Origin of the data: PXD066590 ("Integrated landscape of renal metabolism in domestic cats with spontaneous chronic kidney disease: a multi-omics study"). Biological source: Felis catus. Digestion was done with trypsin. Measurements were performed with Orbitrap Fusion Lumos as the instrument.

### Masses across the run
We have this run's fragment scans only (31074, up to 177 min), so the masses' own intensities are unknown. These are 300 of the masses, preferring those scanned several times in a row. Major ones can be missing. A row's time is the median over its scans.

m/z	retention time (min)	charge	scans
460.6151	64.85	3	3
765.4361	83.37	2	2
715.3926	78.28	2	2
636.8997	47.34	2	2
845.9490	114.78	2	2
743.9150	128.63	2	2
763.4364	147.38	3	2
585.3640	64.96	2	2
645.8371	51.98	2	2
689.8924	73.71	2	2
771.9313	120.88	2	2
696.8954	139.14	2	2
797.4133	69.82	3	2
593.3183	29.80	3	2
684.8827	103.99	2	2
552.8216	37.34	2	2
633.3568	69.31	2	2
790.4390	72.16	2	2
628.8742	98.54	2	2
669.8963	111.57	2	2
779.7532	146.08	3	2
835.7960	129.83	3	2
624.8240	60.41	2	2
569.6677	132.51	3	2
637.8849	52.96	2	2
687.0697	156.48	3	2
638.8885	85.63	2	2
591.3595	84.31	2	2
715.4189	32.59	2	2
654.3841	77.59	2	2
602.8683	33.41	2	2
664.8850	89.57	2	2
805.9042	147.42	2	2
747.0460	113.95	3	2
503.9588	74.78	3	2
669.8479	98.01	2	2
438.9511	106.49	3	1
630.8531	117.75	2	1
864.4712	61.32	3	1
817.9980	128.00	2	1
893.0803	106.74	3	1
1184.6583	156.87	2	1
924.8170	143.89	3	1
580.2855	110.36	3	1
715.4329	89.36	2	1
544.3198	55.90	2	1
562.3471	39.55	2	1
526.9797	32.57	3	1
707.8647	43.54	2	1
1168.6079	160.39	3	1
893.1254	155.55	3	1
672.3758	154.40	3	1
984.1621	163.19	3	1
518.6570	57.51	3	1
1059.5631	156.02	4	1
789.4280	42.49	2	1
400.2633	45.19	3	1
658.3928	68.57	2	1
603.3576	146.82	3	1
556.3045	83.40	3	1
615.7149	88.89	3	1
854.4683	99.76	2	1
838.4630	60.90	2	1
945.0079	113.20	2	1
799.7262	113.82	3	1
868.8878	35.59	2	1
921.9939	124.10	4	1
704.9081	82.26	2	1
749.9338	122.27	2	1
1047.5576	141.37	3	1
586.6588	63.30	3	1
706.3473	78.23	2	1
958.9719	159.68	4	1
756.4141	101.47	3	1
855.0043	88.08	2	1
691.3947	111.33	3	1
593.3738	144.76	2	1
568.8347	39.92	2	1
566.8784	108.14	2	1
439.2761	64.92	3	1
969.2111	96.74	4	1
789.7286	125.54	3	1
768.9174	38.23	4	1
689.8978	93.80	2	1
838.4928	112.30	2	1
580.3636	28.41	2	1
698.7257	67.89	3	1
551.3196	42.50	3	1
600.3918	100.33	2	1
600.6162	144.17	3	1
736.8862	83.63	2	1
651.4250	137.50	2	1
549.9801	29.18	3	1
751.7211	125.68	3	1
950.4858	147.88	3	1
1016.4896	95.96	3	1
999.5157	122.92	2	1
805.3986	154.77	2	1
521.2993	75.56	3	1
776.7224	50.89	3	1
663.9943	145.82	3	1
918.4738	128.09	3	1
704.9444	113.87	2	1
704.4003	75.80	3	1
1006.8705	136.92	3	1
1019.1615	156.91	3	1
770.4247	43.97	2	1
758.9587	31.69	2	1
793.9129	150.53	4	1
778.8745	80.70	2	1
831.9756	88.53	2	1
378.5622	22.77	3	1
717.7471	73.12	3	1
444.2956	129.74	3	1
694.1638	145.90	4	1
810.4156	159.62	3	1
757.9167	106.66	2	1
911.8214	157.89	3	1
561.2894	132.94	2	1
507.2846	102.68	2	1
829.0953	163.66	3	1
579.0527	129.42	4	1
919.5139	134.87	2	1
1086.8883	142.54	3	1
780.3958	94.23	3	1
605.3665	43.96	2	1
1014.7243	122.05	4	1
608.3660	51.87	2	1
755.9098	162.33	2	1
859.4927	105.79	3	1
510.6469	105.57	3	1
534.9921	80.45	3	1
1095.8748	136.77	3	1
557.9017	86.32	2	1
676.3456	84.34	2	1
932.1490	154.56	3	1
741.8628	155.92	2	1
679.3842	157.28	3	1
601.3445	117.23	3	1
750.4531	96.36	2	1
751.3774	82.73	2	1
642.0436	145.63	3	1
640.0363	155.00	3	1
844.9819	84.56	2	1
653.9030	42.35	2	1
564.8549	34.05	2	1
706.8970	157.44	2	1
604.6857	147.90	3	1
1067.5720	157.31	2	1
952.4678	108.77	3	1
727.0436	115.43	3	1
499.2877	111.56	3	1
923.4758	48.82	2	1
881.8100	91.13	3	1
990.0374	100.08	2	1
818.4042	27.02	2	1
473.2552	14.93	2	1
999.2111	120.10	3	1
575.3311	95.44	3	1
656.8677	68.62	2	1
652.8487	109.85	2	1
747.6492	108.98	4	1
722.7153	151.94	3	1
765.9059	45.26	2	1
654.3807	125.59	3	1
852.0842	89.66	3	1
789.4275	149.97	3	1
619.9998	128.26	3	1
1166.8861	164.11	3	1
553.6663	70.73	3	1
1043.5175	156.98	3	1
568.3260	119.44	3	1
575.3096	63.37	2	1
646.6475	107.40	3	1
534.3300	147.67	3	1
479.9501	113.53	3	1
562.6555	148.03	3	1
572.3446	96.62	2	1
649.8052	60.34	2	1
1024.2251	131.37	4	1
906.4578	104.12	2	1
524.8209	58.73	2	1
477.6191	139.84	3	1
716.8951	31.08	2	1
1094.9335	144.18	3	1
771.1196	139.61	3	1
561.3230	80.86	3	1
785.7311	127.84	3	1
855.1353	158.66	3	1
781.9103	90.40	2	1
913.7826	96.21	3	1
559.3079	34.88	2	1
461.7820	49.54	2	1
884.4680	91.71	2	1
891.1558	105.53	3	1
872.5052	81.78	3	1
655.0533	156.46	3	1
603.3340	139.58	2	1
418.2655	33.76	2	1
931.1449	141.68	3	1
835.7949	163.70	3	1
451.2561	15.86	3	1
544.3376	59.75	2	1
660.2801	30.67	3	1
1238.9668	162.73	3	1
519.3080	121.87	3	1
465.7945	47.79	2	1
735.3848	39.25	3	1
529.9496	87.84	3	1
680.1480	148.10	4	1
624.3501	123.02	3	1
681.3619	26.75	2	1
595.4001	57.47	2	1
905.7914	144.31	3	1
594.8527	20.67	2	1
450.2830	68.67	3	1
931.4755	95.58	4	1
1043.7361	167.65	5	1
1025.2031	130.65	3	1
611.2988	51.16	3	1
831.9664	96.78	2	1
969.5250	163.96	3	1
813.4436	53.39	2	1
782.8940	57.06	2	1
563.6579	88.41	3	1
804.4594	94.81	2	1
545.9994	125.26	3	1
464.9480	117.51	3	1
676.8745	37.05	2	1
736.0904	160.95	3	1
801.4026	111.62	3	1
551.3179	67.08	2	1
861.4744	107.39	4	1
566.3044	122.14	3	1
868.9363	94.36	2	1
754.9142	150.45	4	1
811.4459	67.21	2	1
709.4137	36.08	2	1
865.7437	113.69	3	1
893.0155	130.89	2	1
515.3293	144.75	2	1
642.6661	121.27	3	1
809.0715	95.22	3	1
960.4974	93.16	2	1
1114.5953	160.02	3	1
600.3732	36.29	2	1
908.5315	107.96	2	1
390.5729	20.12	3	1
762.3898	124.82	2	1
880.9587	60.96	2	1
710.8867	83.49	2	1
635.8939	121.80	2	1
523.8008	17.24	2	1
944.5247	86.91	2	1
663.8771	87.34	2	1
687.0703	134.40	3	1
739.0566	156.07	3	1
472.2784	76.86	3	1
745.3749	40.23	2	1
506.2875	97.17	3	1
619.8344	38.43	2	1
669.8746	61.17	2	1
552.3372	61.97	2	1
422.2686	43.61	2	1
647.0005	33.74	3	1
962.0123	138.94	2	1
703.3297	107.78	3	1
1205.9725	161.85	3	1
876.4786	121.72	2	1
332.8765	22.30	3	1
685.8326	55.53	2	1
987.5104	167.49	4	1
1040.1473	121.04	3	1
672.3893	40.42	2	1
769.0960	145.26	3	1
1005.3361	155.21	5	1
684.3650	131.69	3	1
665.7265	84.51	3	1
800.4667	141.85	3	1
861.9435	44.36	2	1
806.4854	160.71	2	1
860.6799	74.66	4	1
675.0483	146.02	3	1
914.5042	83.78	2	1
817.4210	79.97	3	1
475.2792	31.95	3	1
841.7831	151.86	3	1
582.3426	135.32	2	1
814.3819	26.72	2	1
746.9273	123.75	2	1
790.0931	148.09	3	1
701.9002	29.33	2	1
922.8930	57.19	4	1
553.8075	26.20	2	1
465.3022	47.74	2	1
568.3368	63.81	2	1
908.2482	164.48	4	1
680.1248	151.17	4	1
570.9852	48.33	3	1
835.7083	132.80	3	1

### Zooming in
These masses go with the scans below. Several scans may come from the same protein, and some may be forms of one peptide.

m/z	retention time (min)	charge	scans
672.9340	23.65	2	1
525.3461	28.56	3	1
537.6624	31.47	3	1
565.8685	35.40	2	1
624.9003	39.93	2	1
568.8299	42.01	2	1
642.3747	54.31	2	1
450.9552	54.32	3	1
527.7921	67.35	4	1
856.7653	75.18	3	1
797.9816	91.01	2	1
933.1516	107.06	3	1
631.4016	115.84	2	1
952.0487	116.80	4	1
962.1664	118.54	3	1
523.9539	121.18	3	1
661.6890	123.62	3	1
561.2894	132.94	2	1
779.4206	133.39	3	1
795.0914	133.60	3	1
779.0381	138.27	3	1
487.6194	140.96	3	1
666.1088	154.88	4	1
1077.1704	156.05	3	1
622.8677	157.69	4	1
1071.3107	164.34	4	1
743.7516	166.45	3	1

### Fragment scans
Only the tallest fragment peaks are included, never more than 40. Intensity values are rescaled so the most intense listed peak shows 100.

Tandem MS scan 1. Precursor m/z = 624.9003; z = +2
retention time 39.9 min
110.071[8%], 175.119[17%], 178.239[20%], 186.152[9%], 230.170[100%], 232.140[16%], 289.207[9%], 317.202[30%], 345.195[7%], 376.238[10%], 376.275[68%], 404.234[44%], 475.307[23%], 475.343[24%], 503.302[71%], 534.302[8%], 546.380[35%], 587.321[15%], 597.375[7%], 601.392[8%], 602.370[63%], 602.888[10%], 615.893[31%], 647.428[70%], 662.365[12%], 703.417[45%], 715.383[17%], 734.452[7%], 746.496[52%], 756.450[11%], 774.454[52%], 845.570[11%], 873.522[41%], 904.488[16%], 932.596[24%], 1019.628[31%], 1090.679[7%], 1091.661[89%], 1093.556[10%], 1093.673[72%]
Fragment assignments:
* 376.275 = y1+
* 475.343 = y2+
* 546.380 = y3+
* 647.428 = y4+
* 746.496 = y5+
* 845.570 = y6+
* 932.596 = y7+
* 317.202 = b1+
* 404.234 = b2+
* 503.302 = b3+
* 602.370 = b4+
* 703.417 = b5+
* 774.454 = b6+
* 873.522 = b7+
* 756.450 = b6-H2O+
* 289.207 = a1+
* 376.238 = a2+
* 475.307 = a3+
* 615.893 = precursor-H2O++
* 230.170 = whole tag
Sequence: [TMT6plex]-SSVVTAVK[TMT6plex] [0.99]

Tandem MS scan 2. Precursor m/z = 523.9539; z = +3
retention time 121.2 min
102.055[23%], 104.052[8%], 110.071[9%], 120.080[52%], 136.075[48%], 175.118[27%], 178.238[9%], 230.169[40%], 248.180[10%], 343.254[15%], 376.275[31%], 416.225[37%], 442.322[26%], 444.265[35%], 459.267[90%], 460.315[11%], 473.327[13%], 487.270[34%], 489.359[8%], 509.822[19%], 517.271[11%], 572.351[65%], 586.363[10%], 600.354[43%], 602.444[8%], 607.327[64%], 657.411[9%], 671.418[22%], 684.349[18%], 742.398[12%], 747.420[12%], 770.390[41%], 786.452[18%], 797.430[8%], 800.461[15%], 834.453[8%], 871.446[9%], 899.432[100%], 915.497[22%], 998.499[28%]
Fragment assignments:
* 175.118 = y1+
* 459.267 = y4+
* 572.351 = y5+
* 671.418 = y6+
* 800.461 = y7+
* 444.265 = b2+
* 607.327 = b3+
* 770.390 = b4+
* 899.432 = b5+
* 998.499 = b6+
* 742.398 = a4+
* 102.055 = immonium E
* 136.075 = immonium Y
* 230.169 = whole tag
Sequence: [TMT6plex]-VDYYEVLGVQR [0.99]

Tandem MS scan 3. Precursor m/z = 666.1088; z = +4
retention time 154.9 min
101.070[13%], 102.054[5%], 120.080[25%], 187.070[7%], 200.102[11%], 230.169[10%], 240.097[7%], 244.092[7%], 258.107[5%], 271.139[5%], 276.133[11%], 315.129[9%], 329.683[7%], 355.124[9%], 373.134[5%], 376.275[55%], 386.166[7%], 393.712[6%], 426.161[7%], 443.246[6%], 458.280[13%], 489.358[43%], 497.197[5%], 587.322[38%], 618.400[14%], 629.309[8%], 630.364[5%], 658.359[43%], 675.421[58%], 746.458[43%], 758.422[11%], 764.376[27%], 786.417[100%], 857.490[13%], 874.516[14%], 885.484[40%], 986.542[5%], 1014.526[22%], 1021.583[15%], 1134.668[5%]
Fragment assignments:
* 376.275 = y1+
* 489.358 = y2+
* 618.400 = y3+
* 675.421 = y4+
* 746.458 = y5+
* 874.516 = y6+
* 1021.583 = y7+
* 1134.668 = y8+
* 458.280 = b2+
* 587.322 = b3+
* 658.359 = b4+
* 786.417 = b5+
* 885.484 = b6+
* 1014.526 = b7+
* 857.490 = y6-NH3+
* 630.364 = a4+
* 758.422 = a5+
* 187.070 = int. DA
* 200.102 = int. AQ
* 240.097 = int. EQ-H2O
* 244.092 = int. QD
* 258.107 = int. EQ
* 271.139 = int. AQA
* 276.133 = int. FQ
* 315.129 = int. QDA
* 355.124 = int. EQD-H2O
* 373.134 = int. EQD
* 386.166 = int. DAQA
* 101.070 = immonium Q
* 102.054 = immonium E
* 120.080 = immonium F
* 230.169 = whole tag
Sequence: [TMT6plex]-IDEAQVEQDAQALFQAGELK[TMT6plex] [0.99]

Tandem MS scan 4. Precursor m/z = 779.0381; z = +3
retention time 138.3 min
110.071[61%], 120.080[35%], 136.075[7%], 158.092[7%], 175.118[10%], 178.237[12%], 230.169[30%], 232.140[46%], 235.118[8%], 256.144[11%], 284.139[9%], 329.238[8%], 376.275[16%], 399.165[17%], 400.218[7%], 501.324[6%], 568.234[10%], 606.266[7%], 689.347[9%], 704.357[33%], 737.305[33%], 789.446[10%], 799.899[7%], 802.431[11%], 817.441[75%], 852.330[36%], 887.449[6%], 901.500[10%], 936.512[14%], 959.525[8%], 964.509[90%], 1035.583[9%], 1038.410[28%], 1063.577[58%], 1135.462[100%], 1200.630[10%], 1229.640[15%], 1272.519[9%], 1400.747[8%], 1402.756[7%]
Fragment assignments:
* 175.118 = y1+
* 232.140 = y2+
* 606.266 = y5+
* 737.305 = y6+
* 852.330 = y7+
* 1038.410 = y8+
* 1135.462 = y9+
* 568.234 = y9++
* 1272.519 = y10+
* 704.357 = b4+
* 817.441 = b5+
* 964.509 = b6+
* 1063.577 = b7+
* 1200.630 = b8+
* 799.899 = b11++
* 158.092 = y1-NH3+
* 789.446 = a5+
* 936.512 = a6+
* 1035.583 = a7+
* 235.118 = int. HP
* 256.144 = int. PW-CO
* 284.139 = int. PW
* 399.165 = int. PWD
* 110.071 = immonium H
* 120.080 = immonium F
* 230.169 = whole tag
Sequence: [TMT6plex]-LNC[Carbamidomethyl]SLFVHPWDMQMDGR [0.99]

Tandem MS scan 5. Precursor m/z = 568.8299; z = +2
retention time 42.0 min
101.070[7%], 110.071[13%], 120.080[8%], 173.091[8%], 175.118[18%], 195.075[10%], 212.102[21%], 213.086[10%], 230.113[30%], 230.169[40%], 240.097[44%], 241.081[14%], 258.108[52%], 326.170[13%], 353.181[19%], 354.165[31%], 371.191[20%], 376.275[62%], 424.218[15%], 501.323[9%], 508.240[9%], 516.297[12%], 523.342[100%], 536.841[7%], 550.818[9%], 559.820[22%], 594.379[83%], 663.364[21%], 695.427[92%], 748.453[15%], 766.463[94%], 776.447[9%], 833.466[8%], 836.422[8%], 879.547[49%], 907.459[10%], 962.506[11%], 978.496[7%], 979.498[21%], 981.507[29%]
Fragment assignments:
* 376.275 = y1+
* 523.342 = y2+
* 594.379 = y3+
* 695.427 = y4+
* 766.463 = y5+
* 879.547 = y6+
* 258.108 = b2+
* 371.191 = b3+
* 748.453 = y5-H2O+
* 240.097 = b2-H2O+
* 241.081 = b2-NH3+
* 353.181 = b3-H2O+
* 354.165 = b3-NH3+
* 424.218 = b4-H2O+
* 101.070 = a1+
* 230.113 = a2+
* 559.820 = precursor-H2O++
* 173.091 = int. AT
* 120.080 = immonium F
* 230.169 = whole tag
Sequence: QEIATAFK[TMT6plex] [0.99]

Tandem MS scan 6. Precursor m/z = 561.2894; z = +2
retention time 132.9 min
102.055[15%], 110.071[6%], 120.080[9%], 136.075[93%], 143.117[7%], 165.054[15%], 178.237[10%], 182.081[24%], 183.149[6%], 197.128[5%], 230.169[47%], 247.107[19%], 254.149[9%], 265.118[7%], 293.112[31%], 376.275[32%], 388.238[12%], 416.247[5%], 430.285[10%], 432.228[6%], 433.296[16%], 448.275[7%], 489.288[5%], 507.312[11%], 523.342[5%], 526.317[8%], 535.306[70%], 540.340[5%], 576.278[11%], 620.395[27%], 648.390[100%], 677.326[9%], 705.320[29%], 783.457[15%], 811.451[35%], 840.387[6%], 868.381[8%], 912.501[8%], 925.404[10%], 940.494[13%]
Fragment assignments: none
Sequence: no confident match

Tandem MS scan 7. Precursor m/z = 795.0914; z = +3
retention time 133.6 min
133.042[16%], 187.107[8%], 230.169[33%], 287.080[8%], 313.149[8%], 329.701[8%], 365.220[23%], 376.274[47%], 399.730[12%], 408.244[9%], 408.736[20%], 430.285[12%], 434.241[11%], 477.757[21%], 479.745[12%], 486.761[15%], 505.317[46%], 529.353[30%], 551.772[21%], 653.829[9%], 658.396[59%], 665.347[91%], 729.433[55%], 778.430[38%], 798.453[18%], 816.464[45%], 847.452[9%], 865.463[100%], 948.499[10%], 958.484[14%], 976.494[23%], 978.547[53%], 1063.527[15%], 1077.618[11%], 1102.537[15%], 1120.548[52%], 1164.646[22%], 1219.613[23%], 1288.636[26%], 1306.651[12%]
Fragment assignments:
* 376.274 = y1+
* 505.317 = y2+
* 665.347 = y3+
* 778.430 = y4+
* 865.463 = y5+
* 978.547 = y6+
* 1077.618 = y7+
* 1164.646 = y8+
* 430.285 = b2+
* 529.353 = b3+
* 658.396 = b4+
* 729.433 = b5+
* 816.464 = b6+
* 976.494 = b7+
* 1063.527 = b8+
* 1120.548 = b9+
* 1219.613 = b10+
* 1306.651 = b11+
* 847.452 = y5-H2O+
* 798.453 = b6-H2O+
* 958.484 = b7-H2O+
* 1102.537 = b9-H2O+
* 1288.636 = b11-H2O+
* 948.499 = a7+
* 187.107 = int. VS
* 133.042 = immonium C(cam)
* 230.169 = whole tag
Sequence: [TMT6plex]-SLVEASC[Carbamidomethyl]SGVSVLSLC[Carbamidomethyl]EK[TMT6plex] [0.99]

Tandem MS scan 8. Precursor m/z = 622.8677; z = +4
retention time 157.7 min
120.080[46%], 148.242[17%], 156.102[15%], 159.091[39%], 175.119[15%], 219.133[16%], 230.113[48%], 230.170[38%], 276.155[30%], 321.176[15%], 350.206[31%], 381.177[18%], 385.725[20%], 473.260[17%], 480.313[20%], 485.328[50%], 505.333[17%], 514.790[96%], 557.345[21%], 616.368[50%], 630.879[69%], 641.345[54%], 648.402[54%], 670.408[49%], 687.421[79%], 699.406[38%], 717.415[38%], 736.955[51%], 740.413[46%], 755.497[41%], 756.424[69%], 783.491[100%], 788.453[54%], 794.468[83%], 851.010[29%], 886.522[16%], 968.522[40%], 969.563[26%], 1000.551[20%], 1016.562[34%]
Fragment assignments:
* 175.119 = y1+
* 756.424 = y6+
* 557.345 = y7++
* 630.879 = y8++
* 687.421 = y9++
* 736.955 = y10++
* 794.468 = y11++
* 851.010 = y12++
* 886.522 = y13++
* 485.328 = b3+
* 616.368 = b4+
* 717.415 = b5+
* 788.453 = b6+
* 1016.562 = b8+
* 699.406 = b5-H2O+
* 505.333 = int. FK[TMT6plex]
* 120.080 = immonium F
* 230.170 = whole tag
Sequence: [TMT6plex]-ALAMTALDVIFK[TMT6plex]PELLER [0.99]

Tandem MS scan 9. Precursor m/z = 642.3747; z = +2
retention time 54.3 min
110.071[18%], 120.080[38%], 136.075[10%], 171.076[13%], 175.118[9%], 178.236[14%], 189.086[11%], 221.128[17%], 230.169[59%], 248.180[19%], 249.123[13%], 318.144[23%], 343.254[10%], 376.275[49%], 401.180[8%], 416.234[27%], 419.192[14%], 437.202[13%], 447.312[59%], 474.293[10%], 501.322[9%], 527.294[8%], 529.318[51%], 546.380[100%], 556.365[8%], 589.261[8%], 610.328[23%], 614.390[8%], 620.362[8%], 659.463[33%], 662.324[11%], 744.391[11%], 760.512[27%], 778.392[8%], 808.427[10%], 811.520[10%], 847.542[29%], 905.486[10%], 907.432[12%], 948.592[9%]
Fragment assignments:
* 376.275 = y1+
* 447.312 = y2+
* 546.380 = y3+
* 659.463 = y4+
* 760.512 = y5+
* 847.542 = y6+
* 948.592 = y7+
* 189.086 = b2+
* 437.202 = b4+
* 171.076 = b2-H2O+
* 318.144 = b3-H2O+
* 419.192 = b4-H2O+
* 221.128 = int. TF-CO
* 249.123 = int. TF
* 120.080 = immonium F
* 230.169 = whole tag
Sequence: STFTSTIVAK[TMT6plex] [0.99]

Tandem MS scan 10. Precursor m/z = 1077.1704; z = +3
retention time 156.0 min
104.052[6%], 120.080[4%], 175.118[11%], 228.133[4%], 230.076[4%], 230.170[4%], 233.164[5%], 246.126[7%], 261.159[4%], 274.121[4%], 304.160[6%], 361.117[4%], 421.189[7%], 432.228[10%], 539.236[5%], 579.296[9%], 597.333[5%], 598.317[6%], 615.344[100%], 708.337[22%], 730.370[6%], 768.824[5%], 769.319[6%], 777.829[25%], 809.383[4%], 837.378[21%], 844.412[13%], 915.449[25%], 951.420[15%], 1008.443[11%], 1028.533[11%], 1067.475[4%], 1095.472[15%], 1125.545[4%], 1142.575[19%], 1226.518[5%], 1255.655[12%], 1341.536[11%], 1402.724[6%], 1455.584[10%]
Fragment assignments:
* 175.118 = y1+
* 304.160 = y2+
* 615.344 = y5+
* 730.370 = y6+
* 844.412 = y7+
* 915.449 = y8+
* 1028.533 = y9+
* 1142.575 = y10+
* 1255.655 = y11+
* 1402.724 = y12+
* 432.228 = b2+
* 579.296 = b3+
* 708.337 = b4+
* 837.378 = b5+
* 951.420 = b6+
* 1008.443 = b7+
* 1095.472 = b8+
* 1226.518 = b9+
* 1341.536 = b10+
* 1455.584 = b11+
* 597.333 = y5-H2O+
* 598.317 = y5-NH3+
* 1125.545 = y10-NH3+
* 809.383 = a5+
* 1067.475 = a8+
* 228.133 = int. LN
* 230.076 = int. DN
* 233.164 = int. LF-CO
* 246.126 = int. C[Carbamidomethyl]L-CO
* 261.159 = int. LF
* 274.121 = int. C[Carbamidomethyl]L
* 361.117 = int. MDN
* 421.189 = int. C[Carbamidomethyl]LF
* 104.052 = immonium M
* 120.080 = immonium F
* 230.170 = whole tag
Sequence: [TMT6plex]-SDFEENGSMDNVC[Carbamidomethyl]LFLNLANDPTIER [0.99]

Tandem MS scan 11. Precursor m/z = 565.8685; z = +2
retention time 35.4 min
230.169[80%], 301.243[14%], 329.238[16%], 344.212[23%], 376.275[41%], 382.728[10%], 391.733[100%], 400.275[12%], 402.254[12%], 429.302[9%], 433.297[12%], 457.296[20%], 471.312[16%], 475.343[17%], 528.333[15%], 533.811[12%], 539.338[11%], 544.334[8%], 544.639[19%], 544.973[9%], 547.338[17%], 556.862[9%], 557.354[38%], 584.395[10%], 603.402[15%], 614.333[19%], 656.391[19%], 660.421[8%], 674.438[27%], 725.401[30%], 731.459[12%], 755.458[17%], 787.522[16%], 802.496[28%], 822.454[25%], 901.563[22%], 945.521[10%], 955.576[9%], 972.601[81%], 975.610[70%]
Fragment assignments:
* 376.275 = y1+
* 433.297 = y2+
* 547.338 = y3+
* 660.421 = y4+
* 731.459 = y5+
* 802.496 = y6+
* 329.238 = b1+
* 400.275 = b2+
* 471.312 = b3+
* 584.395 = b4+
* 755.458 = b6+
* 301.243 = a1+
* 556.862 = precursor-H2O++
* 557.354 = precursor-NH3++
* 230.169 = whole tag
Sequence: [TMT6plex]-VAAINGK[TMT6plex] [0.98]

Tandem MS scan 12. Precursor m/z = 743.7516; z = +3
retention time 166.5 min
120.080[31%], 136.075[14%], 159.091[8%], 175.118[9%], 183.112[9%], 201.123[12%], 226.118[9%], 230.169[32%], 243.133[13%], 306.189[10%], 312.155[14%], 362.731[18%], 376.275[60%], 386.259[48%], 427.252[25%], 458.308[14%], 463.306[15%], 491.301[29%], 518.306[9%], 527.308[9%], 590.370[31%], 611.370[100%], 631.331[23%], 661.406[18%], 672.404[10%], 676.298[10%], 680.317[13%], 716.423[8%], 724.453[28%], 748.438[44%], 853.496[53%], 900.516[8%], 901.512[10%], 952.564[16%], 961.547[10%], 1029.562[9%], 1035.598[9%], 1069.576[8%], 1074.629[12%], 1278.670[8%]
Fragment assignments:
* 175.118 = y1+
* 458.308 = y4+
* 672.404 = y6+
* 900.516 = y8+
* 1029.562 = y9+
* 386.259 = b2+
* 611.370 = b4+
* 724.453 = b5+
* 853.496 = b6+
* 952.564 = b7+
* 1035.598 = b8-H2O+
* 183.112 = int. VT-H2O
* 201.123 = int. VT
* 226.118 = int. PQ
* 243.133 = int. IE
* 120.080 = immonium F
* 230.169 = whole tag
Sequence: [TMT6plex]-GVPQIEVTFEIDVN[Deamidated]GILR [0.98]

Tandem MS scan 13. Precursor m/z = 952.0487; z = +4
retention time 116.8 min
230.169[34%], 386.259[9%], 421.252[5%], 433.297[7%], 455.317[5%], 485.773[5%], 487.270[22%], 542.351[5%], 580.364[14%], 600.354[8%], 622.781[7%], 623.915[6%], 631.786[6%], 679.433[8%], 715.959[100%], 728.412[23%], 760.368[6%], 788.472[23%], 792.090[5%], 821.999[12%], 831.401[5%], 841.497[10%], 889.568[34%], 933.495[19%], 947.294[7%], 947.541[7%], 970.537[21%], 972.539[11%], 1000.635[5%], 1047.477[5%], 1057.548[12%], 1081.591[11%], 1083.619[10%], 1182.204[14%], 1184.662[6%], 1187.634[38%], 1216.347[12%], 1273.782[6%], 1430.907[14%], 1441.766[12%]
Fragment assignments: none
Sequence: unidentified
Several fragments fit a peptide of similar m/z: [TMT6plex]-AADLQLEITQEPHEK[TMT6plex]PDPSK[TMT6plex]PLVFGK[TMT6plex] (4+, m/z 951.80): y2+ 433.297, b3+ 487.270, y3+ 580.364, b4+ 600.354, y4+ 679.433, b5+ 728.412, b6+ 841.497, y6+ 889.568, b7+ 970.537, b8+ 1083.619, y9+ 1430.907, b11+ 1441.766

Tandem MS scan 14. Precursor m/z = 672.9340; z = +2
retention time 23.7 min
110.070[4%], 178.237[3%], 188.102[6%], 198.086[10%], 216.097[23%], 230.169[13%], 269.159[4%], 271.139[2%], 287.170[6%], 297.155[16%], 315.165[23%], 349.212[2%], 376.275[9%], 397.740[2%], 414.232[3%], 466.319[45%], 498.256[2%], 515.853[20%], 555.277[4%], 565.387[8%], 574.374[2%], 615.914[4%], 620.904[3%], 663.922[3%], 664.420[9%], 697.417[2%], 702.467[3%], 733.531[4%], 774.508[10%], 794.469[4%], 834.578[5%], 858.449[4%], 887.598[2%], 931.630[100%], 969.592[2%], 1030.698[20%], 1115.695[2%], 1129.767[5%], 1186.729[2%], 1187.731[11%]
Fragment assignments:
* 376.275 = y1+
* 733.531 = y2+
* 834.578 = y3+
* 931.630 = y4+
* 466.319 = y4++
* 1030.698 = y5+
* 515.853 = y5++
* 1129.767 = y6+
* 565.387 = y6++
* 615.914 = y7++
* 216.097 = b2+
* 315.165 = b3+
* 414.232 = b4+
* 969.592 = b7+
* 198.086 = b2-H2O+
* 297.155 = b3-H2O+
* 188.102 = a2+
* 287.170 = a3+
* 663.922 = precursor-H2O++
* 664.420 = precursor-NH3++
* 230.169 = whole tag
Sequence: NTVVPTK[TMT6plex]K[TMT6plex] [0.99]

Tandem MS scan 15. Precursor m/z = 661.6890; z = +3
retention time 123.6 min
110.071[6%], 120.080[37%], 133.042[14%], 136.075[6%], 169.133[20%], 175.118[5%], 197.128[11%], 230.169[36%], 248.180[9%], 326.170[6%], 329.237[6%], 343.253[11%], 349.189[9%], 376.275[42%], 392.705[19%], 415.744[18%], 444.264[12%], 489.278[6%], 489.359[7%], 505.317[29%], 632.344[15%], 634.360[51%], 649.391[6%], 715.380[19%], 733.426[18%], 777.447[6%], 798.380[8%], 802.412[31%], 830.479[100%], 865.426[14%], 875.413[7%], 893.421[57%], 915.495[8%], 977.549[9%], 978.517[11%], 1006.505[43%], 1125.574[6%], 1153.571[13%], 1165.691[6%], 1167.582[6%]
Fragment assignments:
* 376.275 = y1+
* 505.317 = y2+
* 634.360 = y3+
* 733.426 = y4+
* 830.479 = y5+
* 415.744 = y5++
* 977.549 = y6+
* 489.278 = y6++
* 329.237 = b1+
* 444.264 = b2+
* 632.344 = b4+
* 893.421 = b6+
* 1006.505 = b7+
* 1153.571 = b8+
* 715.380 = b5-H2O+
* 875.413 = b6-H2O+
* 865.426 = a6+
* 978.517 = a7+
* 1125.574 = a8+
* 169.133 = int. PV-CO
* 197.128 = int. PV
* 326.170 = int. PVE
* 120.080 = immonium F
* 133.042 = immonium C(cam)
* 230.169 = whole tag
Sequence: [TMT6plex]-VDSTTC[Carbamidomethyl]LFPVEEK[TMT6plex] [0.99]

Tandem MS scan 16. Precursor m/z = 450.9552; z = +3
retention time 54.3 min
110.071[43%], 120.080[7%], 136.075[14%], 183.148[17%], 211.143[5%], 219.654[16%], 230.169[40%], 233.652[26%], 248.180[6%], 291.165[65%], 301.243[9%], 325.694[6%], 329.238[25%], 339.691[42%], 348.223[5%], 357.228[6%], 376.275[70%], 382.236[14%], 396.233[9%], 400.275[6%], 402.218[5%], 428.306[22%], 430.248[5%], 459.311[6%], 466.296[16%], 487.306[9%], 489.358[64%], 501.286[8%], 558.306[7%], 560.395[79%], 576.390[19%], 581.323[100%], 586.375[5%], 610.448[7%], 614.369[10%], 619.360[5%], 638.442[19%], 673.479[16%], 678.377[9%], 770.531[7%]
Fragment assignments:
* 376.275 = y1+
* 489.358 = y2+
* 560.395 = y3+
* 673.479 = y4+
* 770.531 = y5+
* 329.238 = b1+
* 466.296 = b2+
* 233.652 = b2++
* 581.323 = b3+
* 291.165 = b3++
* 678.377 = b4+
* 339.691 = b4++
* 396.233 = b5++
* 301.243 = a1+
* 183.148 = int. PL-CO
* 211.143 = int. PL
* 110.071 = immonium H
* 230.169 = whole tag
Sequence: [TMT6plex]-VHDPLALK[TMT6plex] [0.99]

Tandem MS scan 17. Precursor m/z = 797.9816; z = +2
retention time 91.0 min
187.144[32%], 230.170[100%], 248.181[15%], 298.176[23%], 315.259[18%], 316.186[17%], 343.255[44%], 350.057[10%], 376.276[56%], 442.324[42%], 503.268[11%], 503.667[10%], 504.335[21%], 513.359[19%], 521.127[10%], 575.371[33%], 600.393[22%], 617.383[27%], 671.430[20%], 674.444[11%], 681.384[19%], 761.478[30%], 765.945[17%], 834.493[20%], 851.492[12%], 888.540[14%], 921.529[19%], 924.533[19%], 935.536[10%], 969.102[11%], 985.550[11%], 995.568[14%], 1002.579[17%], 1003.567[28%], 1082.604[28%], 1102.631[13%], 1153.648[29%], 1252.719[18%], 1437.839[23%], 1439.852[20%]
Fragment assignments:
* 376.276 = y1+
* 504.335 = y2+
* 575.371 = y3+
* 674.444 = y4+
* 761.478 = y5+
* 924.533 = y6+
* 995.568 = y7+
* 1082.604 = y8+
* 1153.648 = y9+
* 1252.719 = y10+
* 343.255 = b1+
* 442.324 = b2+
* 513.359 = b3+
* 600.393 = b4+
* 671.430 = b5+
* 834.493 = b6+
* 921.529 = b7+
* 1002.579 = b8-H2O+
* 315.259 = a1+
* 230.170 = whole tag
Sequence: [TMT6plex]-LVASAYSVAQK[TMT6plex] [0.99]

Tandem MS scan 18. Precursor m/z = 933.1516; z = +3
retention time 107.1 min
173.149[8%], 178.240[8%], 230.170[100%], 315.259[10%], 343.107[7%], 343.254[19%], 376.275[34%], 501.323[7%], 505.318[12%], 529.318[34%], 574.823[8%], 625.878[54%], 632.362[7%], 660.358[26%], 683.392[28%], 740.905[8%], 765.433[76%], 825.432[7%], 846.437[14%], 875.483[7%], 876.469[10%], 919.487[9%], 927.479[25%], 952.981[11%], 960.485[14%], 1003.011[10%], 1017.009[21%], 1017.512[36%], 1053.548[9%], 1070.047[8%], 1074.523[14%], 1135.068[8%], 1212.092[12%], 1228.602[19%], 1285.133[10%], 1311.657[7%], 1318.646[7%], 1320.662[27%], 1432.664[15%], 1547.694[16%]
Fragment assignments:
* 376.275 = y1+
* 505.318 = y2+
* 765.433 = y4+
* 625.878 = y6++
* 683.392 = y7++
* 740.905 = y8++
* 919.487 = y12++
* 1135.068 = y15++
* 343.254 = b1+
* 529.318 = b3+
* 660.358 = b4+
* 846.437 = b5+
* 960.485 = b6+
* 1074.523 = b7+
* 1432.664 = b11+
* 1547.694 = b12+
* 952.981 = b13++
* 1017.009 = b14++
* 875.483 = y5-H2O+
* 876.469 = y5-NH3+
* 1228.602 = b9-H2O+
* 315.259 = a1+
* 501.323 = a3+
* 632.362 = a4+
* 927.479 = precursor-NH3+++
* 230.170 = whole tag
* 1017.512 = b14++ 13C
Sequence: [TMT6plex]-LGEMWNNTAADDK[TMT6plex]QPYEK[TMT6plex] [0.99]

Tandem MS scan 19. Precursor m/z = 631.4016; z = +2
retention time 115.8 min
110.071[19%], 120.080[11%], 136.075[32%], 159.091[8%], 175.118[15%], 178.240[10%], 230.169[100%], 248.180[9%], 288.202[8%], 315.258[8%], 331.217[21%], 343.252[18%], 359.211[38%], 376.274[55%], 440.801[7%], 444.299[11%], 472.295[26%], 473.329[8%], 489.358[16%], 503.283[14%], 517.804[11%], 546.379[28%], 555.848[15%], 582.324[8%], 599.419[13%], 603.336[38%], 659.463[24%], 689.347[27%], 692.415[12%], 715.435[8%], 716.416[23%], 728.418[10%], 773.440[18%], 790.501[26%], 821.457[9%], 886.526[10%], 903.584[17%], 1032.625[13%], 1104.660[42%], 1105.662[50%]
Fragment assignments:
* 376.274 = y1+
* 489.358 = y2+
* 546.379 = y3+
* 659.463 = y4+
* 790.501 = y5+
* 903.584 = y6+
* 359.211 = b1+
* 472.295 = b2+
* 603.336 = b3+
* 716.416 = b4+
* 773.440 = b5+
* 886.526 = b6+
* 331.217 = a1+
* 444.299 = a2+
* 230.169 = whole tag
Sequence: [TMT6plex]-EIMLGLK[TMT6plex] [0.99]

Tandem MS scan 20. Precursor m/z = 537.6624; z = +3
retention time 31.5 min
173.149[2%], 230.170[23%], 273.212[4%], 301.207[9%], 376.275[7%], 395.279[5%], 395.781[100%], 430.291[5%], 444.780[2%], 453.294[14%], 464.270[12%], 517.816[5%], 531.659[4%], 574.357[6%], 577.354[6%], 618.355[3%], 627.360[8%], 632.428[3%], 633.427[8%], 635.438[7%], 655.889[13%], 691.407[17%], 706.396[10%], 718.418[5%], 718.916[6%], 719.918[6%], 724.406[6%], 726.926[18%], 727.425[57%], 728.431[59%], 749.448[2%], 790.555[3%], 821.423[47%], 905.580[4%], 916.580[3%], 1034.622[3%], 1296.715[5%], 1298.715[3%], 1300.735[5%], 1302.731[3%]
Fragment assignments:
* 376.275 = y1+
* 790.555 = y3+
* 395.781 = y3++
* 905.580 = y4+
* 453.294 = y4++
* 1034.622 = y5+
* 517.816 = y5++
* 574.357 = y6++
* 655.889 = y7++
* 301.207 = b1+
* 464.270 = b2+
* 577.354 = b3+
* 706.396 = b4+
* 821.423 = b5+
* 618.355 = b7++
* 444.780 = y4-NH3++
* 273.212 = a1+
* 531.659 = precursor-H2O+++
* 230.170 = whole tag
Sequence: [TMT6plex]-AYIEN[Deamidated]GK[TMT6plex]K[TMT6plex] [0.99]

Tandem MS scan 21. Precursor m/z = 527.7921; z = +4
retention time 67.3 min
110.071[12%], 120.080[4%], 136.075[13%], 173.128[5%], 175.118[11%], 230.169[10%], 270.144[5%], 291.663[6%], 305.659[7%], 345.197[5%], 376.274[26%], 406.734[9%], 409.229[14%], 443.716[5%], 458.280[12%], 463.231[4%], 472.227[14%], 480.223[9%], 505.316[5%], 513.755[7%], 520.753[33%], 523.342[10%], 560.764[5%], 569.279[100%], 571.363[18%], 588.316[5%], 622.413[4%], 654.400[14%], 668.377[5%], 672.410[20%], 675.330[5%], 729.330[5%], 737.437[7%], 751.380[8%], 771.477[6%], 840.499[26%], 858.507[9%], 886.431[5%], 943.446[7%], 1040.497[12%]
Fragment assignments:
* 175.118 = y1+
* 409.229 = y3+
* 675.330 = y5+
* 886.431 = y7+
* 443.716 = y7++
* 943.446 = y8+
* 472.227 = y8++
* 1040.497 = y9+
* 520.753 = y9++
* 569.279 = y10++
* 345.197 = b1+
* 458.280 = b2+
* 571.363 = b3+
* 672.410 = b4+
* 771.477 = b5+
* 858.507 = b6+
* 560.764 = y10-NH3++
* 654.400 = b4-H2O+
* 840.499 = b6-H2O+
* 463.231 = int. PPGPN
* 110.071 = immonium H
* 230.169 = whole tag
Sequence: [TMT6plex]-DLLTVSIPPGPNHEPHR [0.99]

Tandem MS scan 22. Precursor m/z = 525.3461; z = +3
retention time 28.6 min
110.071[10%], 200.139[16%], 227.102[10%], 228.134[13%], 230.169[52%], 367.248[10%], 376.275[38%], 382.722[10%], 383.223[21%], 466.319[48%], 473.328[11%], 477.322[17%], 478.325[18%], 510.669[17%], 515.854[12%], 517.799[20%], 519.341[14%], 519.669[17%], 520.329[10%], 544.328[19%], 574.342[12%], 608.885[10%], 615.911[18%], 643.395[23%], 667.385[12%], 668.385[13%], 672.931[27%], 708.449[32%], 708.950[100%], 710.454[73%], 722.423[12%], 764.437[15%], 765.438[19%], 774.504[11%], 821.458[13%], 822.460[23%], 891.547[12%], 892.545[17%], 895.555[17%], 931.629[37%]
Compared with scan 14, the neutral mass is about 229.16 Da heavier. Recurring here: that scan's y1+, y4+, y4++, y5++ and y7++. Moved by the same mass: scan 14's b3+ to 544.328, b4+ to 643.395.
Fragment assignments:
* 376.275 = y1+
* 931.629 = y4+
* 466.319 = y4++
* 515.854 = y5++
* 615.911 = y7++
* 544.328 = b3+
* 643.395 = b4+
* 519.341 = precursor-H2O+++
* 519.669 = precursor-NH3+++
* 230.169 = whole tag
Sequence: [TMT6plex]-NTVVPTK[TMT6plex]K[TMT6plex] [0.98]

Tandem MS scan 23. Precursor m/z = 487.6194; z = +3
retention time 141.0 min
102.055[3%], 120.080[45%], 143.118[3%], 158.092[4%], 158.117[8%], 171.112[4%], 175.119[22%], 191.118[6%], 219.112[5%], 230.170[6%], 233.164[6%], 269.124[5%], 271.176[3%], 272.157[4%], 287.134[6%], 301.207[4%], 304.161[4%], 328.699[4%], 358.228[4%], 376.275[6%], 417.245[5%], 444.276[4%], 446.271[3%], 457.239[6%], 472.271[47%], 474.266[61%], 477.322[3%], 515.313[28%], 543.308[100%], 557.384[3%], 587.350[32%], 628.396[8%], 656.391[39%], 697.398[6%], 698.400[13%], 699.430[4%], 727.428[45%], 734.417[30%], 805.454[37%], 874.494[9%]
Fragment assignments:
* 175.119 = y1+
* 304.161 = y2+
* 417.245 = y3+
* 474.266 = y4+
* 587.350 = y5+
* 734.417 = y6+
* 805.454 = y7+
* 301.207 = b1+
* 358.228 = b2+
* 472.271 = b3+
* 543.308 = b4+
* 656.391 = b5+
* 727.428 = b6+
* 874.494 = b7+
* 158.092 = y1-NH3+
* 287.134 = y2-NH3+
* 457.239 = y4-NH3+
* 444.276 = a3+
* 515.313 = a4+
* 628.396 = a5+
* 699.430 = a6+
* 143.118 = int. LG-CO
* 171.112 = int. LG
* 191.118 = int. AF-CO
* 219.112 = int. AF
* 102.055 = immonium E
* 120.080 = immonium F
* 230.170 = whole tag
Sequence: [TMT6plex]-AGNALAFLGLER [0.99]

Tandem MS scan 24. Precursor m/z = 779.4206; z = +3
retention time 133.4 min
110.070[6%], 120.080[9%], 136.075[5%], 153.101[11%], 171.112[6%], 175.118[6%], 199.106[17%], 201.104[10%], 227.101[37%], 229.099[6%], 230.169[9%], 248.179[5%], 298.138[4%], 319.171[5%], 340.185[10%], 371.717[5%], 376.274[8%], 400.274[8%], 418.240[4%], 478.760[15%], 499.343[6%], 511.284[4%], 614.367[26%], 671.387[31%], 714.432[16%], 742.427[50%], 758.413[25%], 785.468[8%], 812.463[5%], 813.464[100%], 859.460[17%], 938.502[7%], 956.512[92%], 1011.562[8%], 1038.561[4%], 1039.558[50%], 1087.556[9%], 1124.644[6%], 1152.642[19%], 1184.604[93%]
Fragment assignments:
* 175.118 = y1+
* 319.171 = y3+
* 418.240 = y4+
* 758.413 = y8+
* 859.460 = y9+
* 956.512 = y10+
* 478.760 = y10++
* 1087.556 = y11+
* 1184.604 = y12+
* 400.274 = b2+
* 499.343 = b3+
* 614.367 = b4+
* 671.387 = b5+
* 742.427 = b6+
* 813.464 = b7+
* 1039.558 = b9+
* 1152.642 = b10+
* 938.502 = y10-H2O+
* 714.432 = a6+
* 785.468 = a7+
* 1011.562 = a9+
* 1124.644 = a10+
* 171.112 = int. PT-CO
* 199.106 = int. PT
* 201.104 = int. PM-CO
* 227.101 = int. PE
* 229.099 = int. PM
* 298.138 = int. APE
* 340.185 = int. PEL
* 230.169 = whole tag
Sequence: [TMT6plex]-GIVN[Deamidated]GAAPELPMPTSGPVVGSR [0.95]

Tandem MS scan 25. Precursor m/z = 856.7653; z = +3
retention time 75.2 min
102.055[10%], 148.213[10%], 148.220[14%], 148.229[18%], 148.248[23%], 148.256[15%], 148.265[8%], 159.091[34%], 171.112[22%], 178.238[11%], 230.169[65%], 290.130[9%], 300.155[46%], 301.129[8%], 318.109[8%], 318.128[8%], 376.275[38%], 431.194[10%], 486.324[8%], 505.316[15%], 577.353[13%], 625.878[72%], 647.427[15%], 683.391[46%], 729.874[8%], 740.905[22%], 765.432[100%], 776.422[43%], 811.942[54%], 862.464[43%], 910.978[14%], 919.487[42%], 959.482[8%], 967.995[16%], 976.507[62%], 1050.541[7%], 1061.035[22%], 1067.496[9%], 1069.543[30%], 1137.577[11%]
Relative to scan 18, the neutral mass is about 229.16 Da lighter. Shared peaks include that scan's y1+, y2+, y4+, y6++, y7++, y8++ and y12++. Shifted by that mass: scan 18's b3+ to 300.155, b4+ to 431.194.
Fragment assignments:
* 376.275 = y1+
* 505.316 = y2+
* 765.432 = y4+
* 625.878 = y6++
* 683.391 = y7++
* 740.905 = y8++
* 776.422 = y9++
* 811.942 = y10++
* 862.464 = y11++
* 919.487 = y12++
* 976.507 = y13++
* 1069.543 = y14++
* 171.112 = b2+
* 300.155 = b3+
* 431.194 = b4+
* 910.978 = y12-NH3++
* 967.995 = y13-NH3++
* 1061.035 = y14-NH3++
* 290.130 = int. MW-CO
* 301.129 = int. WN
* 318.109 = int. GEM
* 318.128 = int. MW
* 486.324 = int. K[TMT6plex]Q
* 102.055 = immonium E
* 159.091 = immonium W
* 230.169 = whole tag
Sequence: LGEMWNNTAADDK[TMT6plex]QPYEK[TMT6plex] [0.99]

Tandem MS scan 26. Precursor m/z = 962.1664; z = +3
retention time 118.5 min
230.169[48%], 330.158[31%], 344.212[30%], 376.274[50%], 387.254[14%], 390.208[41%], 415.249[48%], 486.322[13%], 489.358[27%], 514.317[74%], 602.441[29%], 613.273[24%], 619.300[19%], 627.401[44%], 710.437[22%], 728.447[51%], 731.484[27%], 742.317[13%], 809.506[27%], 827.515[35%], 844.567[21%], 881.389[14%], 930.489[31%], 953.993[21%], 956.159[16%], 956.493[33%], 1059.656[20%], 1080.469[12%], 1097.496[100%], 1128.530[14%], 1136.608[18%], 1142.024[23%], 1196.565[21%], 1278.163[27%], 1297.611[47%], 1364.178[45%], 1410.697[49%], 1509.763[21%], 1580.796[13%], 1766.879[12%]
Fragment assignments:
* 376.274 = y1+
* 489.358 = y2+
* 602.441 = y3+
* 731.484 = y4+
* 844.567 = y5+
* 1059.656 = y7+
* 1136.608 = y19++
* 1278.163 = y22++
* 330.158 = b2+
* 613.273 = b5+
* 742.317 = b6+
* 619.300 = b10++
* 1142.024 = b21++
* 881.389 = b7-NH3+
* 956.159 = precursor-H2O+++
* 956.493 = precursor-NH3+++
* 230.169 = whole tag
Sequence: [Acetyl]-MRPGEERPLEGGAC[Carbamidomethyl]SGVSQLELLK[TMT6plex] [0.90]

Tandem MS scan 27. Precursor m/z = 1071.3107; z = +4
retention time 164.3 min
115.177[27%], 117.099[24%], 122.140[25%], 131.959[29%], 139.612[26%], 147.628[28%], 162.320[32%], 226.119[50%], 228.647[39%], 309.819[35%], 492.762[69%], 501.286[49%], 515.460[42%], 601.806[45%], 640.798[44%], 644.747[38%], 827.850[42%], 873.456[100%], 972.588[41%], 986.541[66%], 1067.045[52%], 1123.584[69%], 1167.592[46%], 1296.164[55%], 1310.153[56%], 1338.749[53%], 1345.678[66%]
Fragment assignments:
* 873.456 = y8+
* 986.541 = y9+
* 1338.749 = y13+
* 501.286 = b3+
* 1067.045 = precursor-NH3++++
Sequence: [TMT6plex]-AAEDTLTAEALLSAMREELSASQAPASPAALLC[Carbamidomethyl]TPGLGLR [0.60]

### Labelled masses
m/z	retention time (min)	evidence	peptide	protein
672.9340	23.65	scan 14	NTVVPTK[TMT6plex]K[TMT6plex]	HSPA5
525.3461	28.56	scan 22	[TMT6plex]-NTVVPTK[TMT6plex]K[TMT6plex]	HSPA5
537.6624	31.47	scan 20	[TMT6plex]-AYIEN[Deamidated]GK[TMT6plex]K[TMT6plex]	PM20D2
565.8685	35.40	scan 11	[TMT6plex]-VAAINGK[TMT6plex]	SLC22A12
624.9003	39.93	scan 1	[TMT6plex]-SSVVTAVK[TMT6plex]	CAND1
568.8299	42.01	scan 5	QEIATAFK[TMT6plex]	ANXA5
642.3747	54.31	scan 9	STFTSTIVAK[TMT6plex]	SLC22A12
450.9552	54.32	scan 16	[TMT6plex]-VHDPLALK[TMT6plex]	ACMSD
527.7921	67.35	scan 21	[TMT6plex]-DLLTVSIPPGPNHEPHR	SLC22A12
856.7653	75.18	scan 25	LGEMWNNTAADDK[TMT6plex]QPYEK[TMT6plex]	HMGB1
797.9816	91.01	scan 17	[TMT6plex]-LVASAYSVAQK[TMT6plex]	BPNT1
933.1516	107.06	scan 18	[TMT6plex]-LGEMWNNTAADDK[TMT6plex]QPYEK[TMT6plex]	HMGB1
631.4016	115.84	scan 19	[TMT6plex]-EIMLGLK[TMT6plex]	GFPT1
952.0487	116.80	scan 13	no label	-
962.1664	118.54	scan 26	[Acetyl]-MRPGEERPLEGGAC[Carbamidomethyl]SGVSQLELLK[TMT6plex]	PM20D2
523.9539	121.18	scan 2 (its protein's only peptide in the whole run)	[TMT6plex]-VDYYEVLGVQR	DNAJB6 (rests on one peptide)
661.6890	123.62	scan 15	[TMT6plex]-VDSTTC[Carbamidomethyl]LFPVEEK[TMT6plex]	GFPT1
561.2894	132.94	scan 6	no label	-
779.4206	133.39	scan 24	[TMT6plex]-GIVN[Deamidated]GAAPELPMPTSGPVVGSR	PGM1
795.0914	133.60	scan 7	[TMT6plex]-SLVEASC[Carbamidomethyl]SGVSVLSLC[Carbamidomethyl]EK[TMT6plex]	PA2G4
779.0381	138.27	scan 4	[TMT6plex]-LNC[Carbamidomethyl]SLFVHPWDMQMDGR	ACMSD
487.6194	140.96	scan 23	[TMT6plex]-AGNALAFLGLER	ACMSD
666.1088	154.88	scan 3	[TMT6plex]-IDEAQVEQDAQALFQAGELK[TMT6plex]	ANXA5
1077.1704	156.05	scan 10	[TMT6plex]-SDFEENGSMDNVC[Carbamidomethyl]LFLNLANDPTIER	PGM1
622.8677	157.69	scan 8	[TMT6plex]-ALAMTALDVIFK[TMT6plex]PELLER	PM20D2
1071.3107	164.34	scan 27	[TMT6plex]-AAEDTLTAEALLSAMREELSASQAPASPAALLC[Carbamidomethyl]TPGLGLR (uncertain)	SLC22A12, if the peptide is right
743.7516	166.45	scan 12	[TMT6plex]-GVPQIEVTFEIDVN[Deamidated]GILR	HSPA5

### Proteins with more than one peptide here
- Scans 3 and 5: 2 peptides of Annexin (ANXA5, A0ABI7XV86). These scans cover residues 53-60 and 169-188 of its 323 residues.
- Scans 4, 16 and 23: 3 peptides of 2-amino-3-carboxymuconate-6-semialdehyde decarboxylase (ACMSD, A0ABI7Y5Y0). These scans cover residues 167-183, 268-275 and 321-332 of its 336 residues.
- Scans 8, 20 and 26: 3 peptides of Xaa-Arg dipeptidase (PM20D2, A0ABI7XM68). These scans cover residues 1-24, 323-330 and 397-414 of its 433 residues.
- Scans 9, 11 and 21: 3 peptides of Major facilitator superfamily (MFS) profile domain-containing protein (SLC22A12, A0ABI7ZDX3). These scans cover residues 71-87, 125-134 and 302-308 of its 553 residues. Scan 27 may belong here too.
- Scans 10 and 24: 2 peptides of V-type proton ATPase subunit B, brain isoform (PGM1, A0ABI7ZMF7). These scans cover residues 149-170 and 404-429 of its 669 residues.
- Scans 12, 14 and 22: 2 peptides of 78 kDa glucose-regulated protein (HSPA5, A0ABI7ZXH2). These scans cover residues 440-447 and 493-510 of its 654 residues.
- Scans 15 and 19: 2 peptides of glutamine--fructose-6-phosphate transaminase (isomerizing) (GFPT1, A0ABI7ZBA2). These scans cover residues 269-281 and 533-539 of its 709 residues.